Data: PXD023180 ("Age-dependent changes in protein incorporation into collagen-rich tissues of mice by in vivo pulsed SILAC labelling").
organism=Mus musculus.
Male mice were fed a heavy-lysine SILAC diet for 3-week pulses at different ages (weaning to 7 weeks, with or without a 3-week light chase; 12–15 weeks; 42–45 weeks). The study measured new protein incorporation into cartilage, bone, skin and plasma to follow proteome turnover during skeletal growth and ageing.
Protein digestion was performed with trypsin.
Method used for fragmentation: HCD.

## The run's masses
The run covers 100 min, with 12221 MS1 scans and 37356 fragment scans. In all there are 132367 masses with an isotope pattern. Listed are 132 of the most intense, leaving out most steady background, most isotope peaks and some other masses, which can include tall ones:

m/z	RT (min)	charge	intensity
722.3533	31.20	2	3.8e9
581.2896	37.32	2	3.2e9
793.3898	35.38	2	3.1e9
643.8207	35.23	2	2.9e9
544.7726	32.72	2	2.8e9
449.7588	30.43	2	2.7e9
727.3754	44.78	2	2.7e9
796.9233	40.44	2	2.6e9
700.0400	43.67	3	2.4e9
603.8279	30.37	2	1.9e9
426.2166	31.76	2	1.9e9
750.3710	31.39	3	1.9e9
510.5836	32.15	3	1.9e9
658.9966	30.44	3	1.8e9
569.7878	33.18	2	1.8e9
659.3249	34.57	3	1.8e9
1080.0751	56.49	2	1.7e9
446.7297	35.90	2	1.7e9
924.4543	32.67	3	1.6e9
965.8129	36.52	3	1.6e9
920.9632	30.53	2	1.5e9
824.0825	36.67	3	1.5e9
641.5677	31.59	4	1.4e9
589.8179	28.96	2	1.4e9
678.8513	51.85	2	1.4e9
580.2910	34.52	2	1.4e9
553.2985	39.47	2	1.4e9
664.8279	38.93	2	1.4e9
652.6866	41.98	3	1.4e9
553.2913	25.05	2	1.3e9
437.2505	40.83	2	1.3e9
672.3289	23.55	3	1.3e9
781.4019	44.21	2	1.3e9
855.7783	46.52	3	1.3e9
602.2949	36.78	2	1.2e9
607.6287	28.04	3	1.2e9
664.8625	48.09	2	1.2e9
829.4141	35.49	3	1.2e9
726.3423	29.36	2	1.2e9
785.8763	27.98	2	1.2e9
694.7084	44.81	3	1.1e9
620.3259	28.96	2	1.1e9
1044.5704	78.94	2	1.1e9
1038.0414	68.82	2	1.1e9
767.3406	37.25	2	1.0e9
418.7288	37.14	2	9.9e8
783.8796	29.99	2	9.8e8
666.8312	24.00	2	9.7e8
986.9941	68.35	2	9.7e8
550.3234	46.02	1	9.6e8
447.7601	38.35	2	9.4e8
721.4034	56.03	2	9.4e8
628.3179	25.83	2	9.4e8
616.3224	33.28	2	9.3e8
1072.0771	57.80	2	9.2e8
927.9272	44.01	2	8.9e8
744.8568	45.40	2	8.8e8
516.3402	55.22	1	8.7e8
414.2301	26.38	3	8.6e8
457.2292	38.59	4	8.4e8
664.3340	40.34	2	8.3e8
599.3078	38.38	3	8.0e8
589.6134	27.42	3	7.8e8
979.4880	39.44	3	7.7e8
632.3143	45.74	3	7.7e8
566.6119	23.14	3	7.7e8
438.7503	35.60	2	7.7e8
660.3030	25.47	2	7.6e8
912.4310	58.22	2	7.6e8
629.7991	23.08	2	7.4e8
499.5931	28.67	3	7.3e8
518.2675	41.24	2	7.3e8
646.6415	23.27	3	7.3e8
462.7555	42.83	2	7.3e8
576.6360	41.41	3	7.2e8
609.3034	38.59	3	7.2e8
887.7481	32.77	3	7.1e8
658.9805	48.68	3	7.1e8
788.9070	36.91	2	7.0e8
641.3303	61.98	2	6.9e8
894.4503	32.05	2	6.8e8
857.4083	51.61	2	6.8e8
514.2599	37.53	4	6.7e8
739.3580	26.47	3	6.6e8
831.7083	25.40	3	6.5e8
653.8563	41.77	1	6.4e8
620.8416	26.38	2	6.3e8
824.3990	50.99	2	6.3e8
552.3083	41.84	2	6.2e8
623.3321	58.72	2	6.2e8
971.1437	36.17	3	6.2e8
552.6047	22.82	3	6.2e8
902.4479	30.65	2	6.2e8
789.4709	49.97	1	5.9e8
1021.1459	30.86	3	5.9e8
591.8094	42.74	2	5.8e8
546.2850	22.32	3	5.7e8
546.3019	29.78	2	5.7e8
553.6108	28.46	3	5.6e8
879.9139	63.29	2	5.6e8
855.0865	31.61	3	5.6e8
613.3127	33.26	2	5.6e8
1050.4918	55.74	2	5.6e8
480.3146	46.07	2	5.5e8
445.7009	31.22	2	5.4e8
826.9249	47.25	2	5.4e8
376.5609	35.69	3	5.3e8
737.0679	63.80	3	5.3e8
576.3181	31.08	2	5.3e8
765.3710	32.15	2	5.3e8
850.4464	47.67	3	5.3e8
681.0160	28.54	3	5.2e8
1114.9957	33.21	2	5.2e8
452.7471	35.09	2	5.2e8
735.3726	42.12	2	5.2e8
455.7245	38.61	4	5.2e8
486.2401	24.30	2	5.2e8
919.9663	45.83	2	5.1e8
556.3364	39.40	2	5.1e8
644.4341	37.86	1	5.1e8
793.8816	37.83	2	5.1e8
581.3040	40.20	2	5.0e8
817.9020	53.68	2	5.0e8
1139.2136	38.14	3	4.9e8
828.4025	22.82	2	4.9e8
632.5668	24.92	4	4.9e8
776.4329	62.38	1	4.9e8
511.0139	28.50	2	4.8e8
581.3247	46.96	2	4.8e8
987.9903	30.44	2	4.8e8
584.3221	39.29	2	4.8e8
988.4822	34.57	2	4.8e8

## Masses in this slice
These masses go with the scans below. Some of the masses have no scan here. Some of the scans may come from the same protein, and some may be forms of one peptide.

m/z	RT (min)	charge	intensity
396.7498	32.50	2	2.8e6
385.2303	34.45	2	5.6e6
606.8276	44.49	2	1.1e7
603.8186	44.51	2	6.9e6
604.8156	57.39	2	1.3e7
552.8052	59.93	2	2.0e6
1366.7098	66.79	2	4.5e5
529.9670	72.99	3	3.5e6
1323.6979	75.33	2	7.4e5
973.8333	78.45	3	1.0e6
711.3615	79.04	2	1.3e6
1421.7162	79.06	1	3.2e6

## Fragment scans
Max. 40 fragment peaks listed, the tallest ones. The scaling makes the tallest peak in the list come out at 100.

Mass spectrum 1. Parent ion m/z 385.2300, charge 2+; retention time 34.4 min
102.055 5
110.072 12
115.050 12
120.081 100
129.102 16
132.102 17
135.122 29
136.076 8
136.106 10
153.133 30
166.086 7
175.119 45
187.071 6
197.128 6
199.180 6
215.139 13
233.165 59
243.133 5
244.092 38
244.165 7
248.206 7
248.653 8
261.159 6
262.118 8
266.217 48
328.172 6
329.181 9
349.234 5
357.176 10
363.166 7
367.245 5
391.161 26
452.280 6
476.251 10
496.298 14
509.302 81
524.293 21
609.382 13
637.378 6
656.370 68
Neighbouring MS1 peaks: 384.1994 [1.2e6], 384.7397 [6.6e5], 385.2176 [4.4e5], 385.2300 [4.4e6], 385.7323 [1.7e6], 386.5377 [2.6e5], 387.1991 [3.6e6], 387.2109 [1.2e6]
Candidates, best first:
1. IFGGEIK(+6.02) - 99%
From: Protein disulfide-isomerase (P4hb, P09103)
Peaks accounted for:
102.055 5 immonium E
110.072 12 none
115.050 12 int GG
120.081 100 immonium F
129.102 16 none
132.102 17 none
135.122 29 y1-H2O+
136.076 8 none
136.106 10 y1-NH3+
153.133 30 y1+
166.086 7 none
175.119 45 none
187.071 6 int GE
197.128 6 none
199.180 6 none
215.139 13 int EI-CO
233.165 59 a2+
243.133 5 int EI
244.092 38 int GGE
244.165 7 none
248.206 7 y2-H2O+
248.653 8 none
261.159 6 b2+
262.118 8 int FGG
266.217 48 y2+
328.172 6 none
329.181 9 none
349.234 5 none
357.176 10 int GGEI
363.166 7 none
367.245 5 none
391.161 26 int FGGE
452.280 6 y4+
476.251 10 none
496.298 14 none
509.302 81 y5+
524.293 21 none
609.382 13 none
637.378 6 none
656.370 68 y6+

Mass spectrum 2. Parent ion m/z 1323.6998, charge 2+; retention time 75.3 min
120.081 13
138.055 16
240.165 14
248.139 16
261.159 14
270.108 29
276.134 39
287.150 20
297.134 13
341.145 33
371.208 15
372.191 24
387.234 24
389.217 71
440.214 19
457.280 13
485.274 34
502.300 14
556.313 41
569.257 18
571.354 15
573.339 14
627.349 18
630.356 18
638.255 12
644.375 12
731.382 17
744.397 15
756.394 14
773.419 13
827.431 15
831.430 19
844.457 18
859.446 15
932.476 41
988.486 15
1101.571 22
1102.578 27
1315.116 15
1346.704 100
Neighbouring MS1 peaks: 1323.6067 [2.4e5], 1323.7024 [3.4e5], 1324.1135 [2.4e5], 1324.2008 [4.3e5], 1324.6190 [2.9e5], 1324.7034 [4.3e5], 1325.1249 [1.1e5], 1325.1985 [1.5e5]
Candidates, best first:
1. QFLLAAEAIDDIPFGITSNSGVFSK(+6.02) - 90%
From: Protein disulfide-isomerase (P4hb, P09103)
Peaks accounted for:
120.081 13 immonium F
138.055 16 none
240.165 14 y2+
248.139 16 a2+
261.159 14 int FL
270.108 29 none
276.134 39 b2+
287.150 20 none
297.134 13 none
341.145 33 none
371.208 15 b3-H2O+
372.191 24 b3-NH3+
387.234 24 y3+
389.217 71 b3+
440.214 19 none
457.280 13 none
485.274 34 b4-NH3+
502.300 14 b4+
556.313 41 b5-NH3+
569.257 18 none
571.354 15 none
573.339 14 b5+
627.349 18 b6-NH3+
630.356 18 y6+
638.255 12 none
644.375 12 b6+
731.382 17 none
744.397 15 y7+
756.394 14 b7-NH3+
773.419 13 b7+
827.431 15 b8-NH3+
831.430 19 y8+
844.457 18 b8+
859.446 15 none
932.476 41 y9+
988.486 15 none
1101.571 22 none
1102.578 27 y11+
1315.116 15 none
1346.704 100 y13+

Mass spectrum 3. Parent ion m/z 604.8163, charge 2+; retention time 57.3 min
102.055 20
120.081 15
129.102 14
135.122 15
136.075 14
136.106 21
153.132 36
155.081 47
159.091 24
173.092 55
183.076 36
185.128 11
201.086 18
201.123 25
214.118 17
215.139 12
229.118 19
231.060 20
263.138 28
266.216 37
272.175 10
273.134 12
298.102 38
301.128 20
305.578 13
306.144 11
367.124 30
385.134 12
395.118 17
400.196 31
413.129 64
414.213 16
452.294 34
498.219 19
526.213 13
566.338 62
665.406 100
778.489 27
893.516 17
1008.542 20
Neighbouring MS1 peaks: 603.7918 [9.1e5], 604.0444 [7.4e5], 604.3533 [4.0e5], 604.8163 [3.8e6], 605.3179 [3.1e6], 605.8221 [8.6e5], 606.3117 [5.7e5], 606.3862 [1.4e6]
Candidates, best first:
1. EADDIVNWLK(+6.02) - 99%
From: Protein disulfide-isomerase (P4hb, P09103)
Peaks accounted for:
102.055 20 a1+
120.081 15 none
129.102 14 none
135.122 15 y1-H2O+
136.075 14 none
136.106 21 y1-NH3+
153.132 36 y1+
155.081 47 none
159.091 24 immonium W
173.092 55 a2+
183.076 36 b2-H2O+
185.128 11 none
201.086 18 b2+
201.123 25 int DI-CO
214.118 17 int VN
215.139 12 none
229.118 19 int DI
231.060 20 int DD
263.138 28 none
266.216 37 y2+
272.175 10 none
273.134 12 int NW-CO
298.102 38 b3-H2O+
301.128 20 int NW
305.578 13 none
306.144 11 none
367.124 30 none
385.134 12 none
395.118 17 none
400.196 31 int VNW
413.129 64 b4-H2O+
414.213 16 int NWL
452.294 34 y3+
498.219 19 none
526.213 13 b5-H2O+
566.338 62 y4+
665.406 100 y5+
778.489 27 y6+
893.516 17 y7+
1008.542 20 y8+

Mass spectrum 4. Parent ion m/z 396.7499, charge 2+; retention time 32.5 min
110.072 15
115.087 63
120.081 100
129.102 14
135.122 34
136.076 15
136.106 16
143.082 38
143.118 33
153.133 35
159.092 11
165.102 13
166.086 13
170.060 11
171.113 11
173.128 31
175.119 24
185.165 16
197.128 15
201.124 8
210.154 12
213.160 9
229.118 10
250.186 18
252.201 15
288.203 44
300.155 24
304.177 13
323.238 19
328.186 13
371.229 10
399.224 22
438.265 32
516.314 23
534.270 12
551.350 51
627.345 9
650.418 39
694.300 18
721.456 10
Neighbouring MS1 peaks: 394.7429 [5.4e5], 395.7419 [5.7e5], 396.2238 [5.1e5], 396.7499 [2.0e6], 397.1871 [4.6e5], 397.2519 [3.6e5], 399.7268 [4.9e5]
Candidates, best first:
1. AAVLDAVK(+6.02) - 99%
From: Collagen alpha-3(VI) chain (Col6a3, E9PWQ3)
Peaks accounted for:
110.072 15 none
115.087 63 a2+
120.081 100 none
129.102 14 none
135.122 34 y1-H2O+
136.076 15 none
136.106 16 y1-NH3+
143.082 38 b2+
143.118 33 none
153.133 35 y1+
159.092 11 none
165.102 13 none
166.086 13 none
170.060 11 none
171.113 11 none
173.128 31 none
175.119 24 none
185.165 16 none
197.128 15 none
201.124 8 none
210.154 12 none
213.160 9 none
229.118 10 none
250.186 18 none
252.201 15 y2+
288.203 44 none
300.155 24 int LDA
304.177 13 none
323.238 19 y3+
328.186 13 int VLD
371.229 10 none
399.224 22 int AVLD
438.265 32 y4+
516.314 23 none
534.270 12 none
551.350 51 y5+
627.345 9 none
650.418 39 y6+
694.300 18 none
721.456 10 y7+

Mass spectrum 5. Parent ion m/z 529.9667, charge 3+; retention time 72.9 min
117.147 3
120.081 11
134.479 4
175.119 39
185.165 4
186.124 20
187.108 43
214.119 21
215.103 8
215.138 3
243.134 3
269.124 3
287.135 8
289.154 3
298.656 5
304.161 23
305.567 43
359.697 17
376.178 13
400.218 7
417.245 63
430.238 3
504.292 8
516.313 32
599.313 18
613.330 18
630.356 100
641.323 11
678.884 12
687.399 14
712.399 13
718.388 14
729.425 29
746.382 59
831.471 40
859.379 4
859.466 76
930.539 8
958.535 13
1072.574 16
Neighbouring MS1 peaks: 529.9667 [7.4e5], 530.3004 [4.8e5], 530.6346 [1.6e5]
Candidates, best first:
1. DVIRDFLVNVLER - 99%
From: Collagen alpha-3(VI) chain (Col6a3, E9PWQ3)
Peaks accounted for:
117.147 3 none
120.081 11 immonium F
134.479 4 none
175.119 39 y1+
185.165 4 none
186.124 20 int VN-CO
187.108 43 a2+
214.119 21 int VN
215.103 8 b2+
215.138 3 int LE-CO
243.134 3 int LE
269.124 3 none
287.135 8 y2-NH3+
289.154 3 none
298.656 5 none
304.161 23 y2+
305.567 43 none
359.697 17 none
376.178 13 none
400.218 7 y3-NH3+
417.245 63 y3+
430.238 3 b7++
504.292 8 none
516.313 32 y4+
599.313 18 b5+
613.330 18 y5-NH3+
630.356 100 y5+
641.323 11 none
678.884 12 y11-NH3++
687.399 14 y11++
712.399 13 y6-NH3+
718.388 14 a6+
729.425 29 y6+
746.382 59 b6+
831.471 40 a7+
859.379 4 none
859.466 76 b7+
930.539 8 a8+
958.535 13 b8+
1072.574 16 b9+

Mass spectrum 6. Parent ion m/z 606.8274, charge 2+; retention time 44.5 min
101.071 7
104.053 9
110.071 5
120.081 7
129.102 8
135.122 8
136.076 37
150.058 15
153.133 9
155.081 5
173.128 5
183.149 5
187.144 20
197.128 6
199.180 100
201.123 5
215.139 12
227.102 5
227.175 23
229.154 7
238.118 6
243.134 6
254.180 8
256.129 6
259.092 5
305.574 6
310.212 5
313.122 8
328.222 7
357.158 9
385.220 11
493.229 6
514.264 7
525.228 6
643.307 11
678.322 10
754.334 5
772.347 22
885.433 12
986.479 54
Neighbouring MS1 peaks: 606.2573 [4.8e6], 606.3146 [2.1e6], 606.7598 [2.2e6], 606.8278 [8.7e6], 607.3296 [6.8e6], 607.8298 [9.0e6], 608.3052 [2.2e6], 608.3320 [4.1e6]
Candidates, best first:
1. LITLEEEMTK(+6.02) - 99%
From: Protein disulfide-isomerase (P4hb, P09103)
Peaks accounted for:
101.071 7 none
104.053 9 immonium M
110.071 5 none
120.081 7 none
129.102 8 none
135.122 8 y1-H2O+
136.076 37 none
150.058 15 none
153.133 9 y1+
155.081 5 none
173.128 5 none
183.149 5 none
187.144 20 int IT-CO
197.128 6 int IT-H2O
199.180 100 a2+
201.123 5 none
215.139 12 int IT
227.102 5 none
227.175 23 b2+
229.154 7 none
238.118 6 none
243.134 6 int LE
254.180 8 y2+
256.129 6 none
259.092 5 int EE
305.574 6 none
310.212 5 b3-H2O+
313.122 8 none
328.222 7 b3+
357.158 9 none
385.220 11 y3+
493.229 6 none
514.264 7 y4+
525.228 6 none
643.307 11 y5+
678.322 10 none
754.334 5 y6-H2O+
772.347 22 y6+
885.433 12 y7+
986.479 54 y8+

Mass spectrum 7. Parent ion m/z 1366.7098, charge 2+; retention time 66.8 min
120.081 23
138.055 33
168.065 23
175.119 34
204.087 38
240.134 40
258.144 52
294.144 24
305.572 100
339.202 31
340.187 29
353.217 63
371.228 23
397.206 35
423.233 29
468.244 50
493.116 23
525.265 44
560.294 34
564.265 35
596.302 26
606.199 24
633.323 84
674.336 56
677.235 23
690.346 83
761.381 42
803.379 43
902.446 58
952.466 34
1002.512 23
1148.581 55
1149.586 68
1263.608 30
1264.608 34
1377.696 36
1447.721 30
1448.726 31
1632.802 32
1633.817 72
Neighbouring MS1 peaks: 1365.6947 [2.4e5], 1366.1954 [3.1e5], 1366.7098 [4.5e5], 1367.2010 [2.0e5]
Candidates, best first:
1. GLSLVGGESANIGQALDFVVENHFTR picked at isotope +2 - 90%
From: Collagen alpha-3(VI) chain (Col6a3, E9PWQ3)
Peaks accounted for:
120.081 23 immonium F
138.055 33 none
168.065 23 none
175.119 34 y1+
204.087 38 none
240.134 40 b3-H2O+
258.144 52 b3+
294.144 24 none
305.572 100 none
339.202 31 none
340.187 29 none
353.217 63 b4-H2O+
371.228 23 b4+
397.206 35 none
423.233 29 y3+
468.244 50 none
493.116 23 none
525.265 44 none
560.294 34 y4+
564.265 35 none
596.302 26 none
606.199 24 none
633.323 84 none
674.336 56 y5+
677.235 23 none
690.346 83 none
761.381 42 none
803.379 43 y6+
902.446 58 y7+
952.466 34 none
1002.512 23 none
1148.581 55 y9+
1149.586 68 y9+ isotope
1263.608 30 y10+
1264.608 34 y10+ isotope
1377.696 36 none
1447.721 30 y12+
1448.726 31 y12+ isotope
1632.802 32 y14+
1633.817 72 y14+ isotope

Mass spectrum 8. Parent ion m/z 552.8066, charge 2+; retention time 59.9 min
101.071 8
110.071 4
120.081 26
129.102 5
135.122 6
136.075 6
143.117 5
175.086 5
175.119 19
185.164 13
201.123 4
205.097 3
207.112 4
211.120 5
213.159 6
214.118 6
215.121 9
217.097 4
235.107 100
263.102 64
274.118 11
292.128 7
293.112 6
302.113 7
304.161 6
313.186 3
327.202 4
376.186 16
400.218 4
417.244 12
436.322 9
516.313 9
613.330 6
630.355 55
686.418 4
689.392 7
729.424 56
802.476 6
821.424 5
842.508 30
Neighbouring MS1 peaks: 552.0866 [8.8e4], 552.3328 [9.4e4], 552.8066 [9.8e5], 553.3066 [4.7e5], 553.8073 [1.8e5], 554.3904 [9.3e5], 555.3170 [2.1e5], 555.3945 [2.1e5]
Relative to scan 5, the neutral mass is about 483.28 Da lighter. Recurring here: that scan's y1+, y2+, y3+, y4+, y5+ and y6+. Shifted by that mass: scan 5's b6+ to 263.102 (b2+ here), b7+ to 376.186 (b3+ here).
Candidates, best first:
1. DFLVNVLER - 99%
From: Collagen alpha-3(VI) chain (Col6a3, E9PWQ3)
Peaks accounted for:
101.071 8 none
110.071 4 none
120.081 26 immonium F
129.102 5 none
135.122 6 none
136.075 6 none
143.117 5 none
175.086 5 none
175.119 19 y1+
185.164 13 int LV-CO
201.123 4 none
205.097 3 none
207.112 4 none
211.120 5 none
213.159 6 int LV
214.118 6 int VN
215.121 9 none
217.097 4 none
235.107 100 a2+
263.102 64 b2+
274.118 11 none
292.128 7 none
293.112 6 none
302.113 7 none
304.161 6 y2+
313.186 3 int VNV
327.202 4 int LVN
376.186 16 b3+
400.218 4 y3-NH3+
417.244 12 y3+
436.322 9 none
516.313 9 y4+
613.330 6 y5-NH3+
630.355 55 y5+
686.418 4 none
689.392 7 none
729.424 56 y6+
802.476 6 none
821.424 5 none
842.508 30 y7+

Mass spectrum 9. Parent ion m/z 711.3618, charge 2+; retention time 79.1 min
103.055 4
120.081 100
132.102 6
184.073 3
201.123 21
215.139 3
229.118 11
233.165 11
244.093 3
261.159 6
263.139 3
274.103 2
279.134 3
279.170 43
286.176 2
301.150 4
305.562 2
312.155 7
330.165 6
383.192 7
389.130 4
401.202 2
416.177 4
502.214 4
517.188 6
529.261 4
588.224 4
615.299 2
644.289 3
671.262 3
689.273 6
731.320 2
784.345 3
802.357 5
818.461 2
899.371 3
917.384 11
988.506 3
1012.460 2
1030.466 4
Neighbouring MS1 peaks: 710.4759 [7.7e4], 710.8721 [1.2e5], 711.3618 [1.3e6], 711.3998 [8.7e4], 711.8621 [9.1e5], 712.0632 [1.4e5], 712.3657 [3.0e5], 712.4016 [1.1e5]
Candidates, best first:
1. DITAQDSADIIFL - 99%
From: Collagen alpha-3(VI) chain (Col6a3, E9PWQ3)
Peaks accounted for:
103.055 4 none
120.081 100 immonium F
132.102 6 y1+
184.073 3 none
201.123 21 a2+
215.139 3 int IT
229.118 11 b2+
233.165 11 none
244.093 3 int QD
261.159 6 y2-H2O+
263.139 3 none
274.103 2 int DSA
279.134 3 none
279.170 43 y2+
286.176 2 int ITA
301.150 4 int TAQ
305.562 2 none
312.155 7 b3-H2O+
330.165 6 b3+
383.192 7 b4-H2O+
389.130 4 int DSAD
401.202 2 b4+
416.177 4 int TAQD
502.214 4 none
517.188 6 none
529.261 4 b5+
588.224 4 none
615.299 2 none
644.289 3 b6+
671.262 3 none
689.273 6 none
731.320 2 b7+
784.345 3 b8-H2O+
802.357 5 b8+
818.461 2 none
899.371 3 b9-H2O+
917.384 11 b9+
988.506 3 none
1012.460 2 b10-H2O+
1030.466 4 b10+

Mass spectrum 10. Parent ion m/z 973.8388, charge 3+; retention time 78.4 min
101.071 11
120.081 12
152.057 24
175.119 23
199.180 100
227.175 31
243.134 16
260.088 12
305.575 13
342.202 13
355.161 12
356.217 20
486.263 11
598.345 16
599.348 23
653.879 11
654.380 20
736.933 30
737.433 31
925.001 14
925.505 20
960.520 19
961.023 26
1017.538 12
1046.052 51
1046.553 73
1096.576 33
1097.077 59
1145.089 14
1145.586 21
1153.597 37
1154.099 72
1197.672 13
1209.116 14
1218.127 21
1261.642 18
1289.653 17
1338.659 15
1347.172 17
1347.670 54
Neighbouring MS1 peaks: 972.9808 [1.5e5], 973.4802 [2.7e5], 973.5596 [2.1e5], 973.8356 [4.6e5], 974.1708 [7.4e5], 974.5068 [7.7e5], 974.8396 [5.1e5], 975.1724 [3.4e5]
Candidates, best first:
1. LIDGSQNTGNANFDVIRDFLVNVLER - 90%
From: Collagen alpha-3(VI) chain (Col6a3, E9PWQ3)
Peaks accounted for:
101.071 11 immonium Q
120.081 12 immonium F
152.057 24 none
175.119 23 y1+
199.180 100 a2+
227.175 31 b2+
243.134 16 int LE
260.088 12 int DGS
305.575 13 none
342.202 13 b3+
355.161 12 none
356.217 20 none
486.263 11 none
598.345 16 none
599.348 23 none
653.879 11 none
654.380 20 none
736.933 30 y12++
737.433 31 y12++ isotope
925.001 14 y15++
925.505 20 y15++ isotope
960.520 19 y16++
961.023 26 y16++ isotope
1017.538 12 y17++
1046.052 51 y18++
1046.553 73 y18++ isotope
1096.576 33 y19++
1097.077 59 y19++ isotope
1145.089 14 y20-NH3++
1145.586 21 b21++
1153.597 37 y20++
1154.099 72 y20++ isotope
1197.672 13 none
1209.116 14 y21-NH3++
1218.127 21 none
1261.642 18 none
1289.653 17 y23++
1338.659 15 y24-NH3++
1347.172 17 y24++
1347.670 54 none

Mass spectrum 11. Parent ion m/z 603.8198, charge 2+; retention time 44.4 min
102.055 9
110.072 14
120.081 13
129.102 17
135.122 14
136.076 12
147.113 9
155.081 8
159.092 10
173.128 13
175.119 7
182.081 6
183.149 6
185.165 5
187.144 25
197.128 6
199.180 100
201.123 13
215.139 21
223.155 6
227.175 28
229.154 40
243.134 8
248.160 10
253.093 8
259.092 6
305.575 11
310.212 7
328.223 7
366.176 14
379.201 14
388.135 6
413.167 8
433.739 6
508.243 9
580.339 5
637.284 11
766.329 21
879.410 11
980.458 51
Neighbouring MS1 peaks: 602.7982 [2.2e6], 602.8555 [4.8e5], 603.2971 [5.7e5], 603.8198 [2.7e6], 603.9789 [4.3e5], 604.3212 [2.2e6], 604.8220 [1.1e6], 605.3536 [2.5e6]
Relative to scan 6, the neutral mass is about 6.02 Da lighter. Shared peaks include that scan's b2+ and b3+. Shifted by that mass: that scan's y1+ to 147.113, y2+ to 248.160, y3+ to 379.201, y4+ to 508.243, y5+ to 637.284.
Candidates, best first:
1. LITLEEEMTK - 99%
From: Protein disulfide-isomerase (P4hb, P09103)
Peaks accounted for:
102.055 9 immonium E
110.072 14 none
120.081 13 none
129.102 17 y1-H2O+
135.122 14 none
136.076 12 none
147.113 9 y1+
155.081 8 none
159.092 10 none
173.128 13 none
175.119 7 none
182.081 6 none
183.149 6 none
185.165 5 none
187.144 25 int IT-CO
197.128 6 int IT-H2O
199.180 100 a2+
201.123 13 none
215.139 21 int IT
223.155 6 none
227.175 28 b2+
229.154 40 none
243.134 8 int LE
248.160 10 y2+
253.093 8 none
259.092 6 int EE
305.575 11 none
310.212 7 b3-H2O+
328.223 7 b3+
366.176 14 none
379.201 14 y3+
388.135 6 int EEE
413.167 8 none
433.739 6 none
508.243 9 y4+
580.339 5 none
637.284 11 y5+
766.329 21 y6+
879.410 11 y7+
980.458 51 y8+

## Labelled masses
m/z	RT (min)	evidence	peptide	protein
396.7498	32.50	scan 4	AAVLDAVK(+6.02)	Col6a3
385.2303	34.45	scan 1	IFGGEIK(+6.02)	P4hb
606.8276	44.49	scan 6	LITLEEEMTK(+6.02)	P4hb
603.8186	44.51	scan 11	LITLEEEMTK	P4hb
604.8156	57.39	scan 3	EADDIVNWLK(+6.02)	P4hb
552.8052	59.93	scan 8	DFLVNVLER	Col6a3
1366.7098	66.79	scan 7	GLSLVGGESANIGQALDFVVENHFTR picked at isotope +2	Col6a3
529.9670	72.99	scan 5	DVIRDFLVNVLER	Col6a3
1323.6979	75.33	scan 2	QFLLAAEAIDDIPFGITSNSGVFSK(+6.02)	P4hb
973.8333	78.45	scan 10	LIDGSQNTGNANFDVIRDFLVNVLER	Col6a3
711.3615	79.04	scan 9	DITAQDSADIIFL	Col6a3
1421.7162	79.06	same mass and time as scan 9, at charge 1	DITAQDSADIIFL	Col6a3

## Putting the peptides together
- Scans 1, 2, 3, 6 and 11: 4 peptides of Protein disulfide-isomerase (P4hb, P09103). These scans cover residues 123-132, 173-197, 250-256 and 319-328 of its 509 residues.
- Scans 4, 5, 7, 8, 9 and 10: 6 peptides of Collagen alpha-3(VI) chain (Col6a3, E9PWQ3). These scans cover residues 233-270 and 302-335 of its 3284 residues.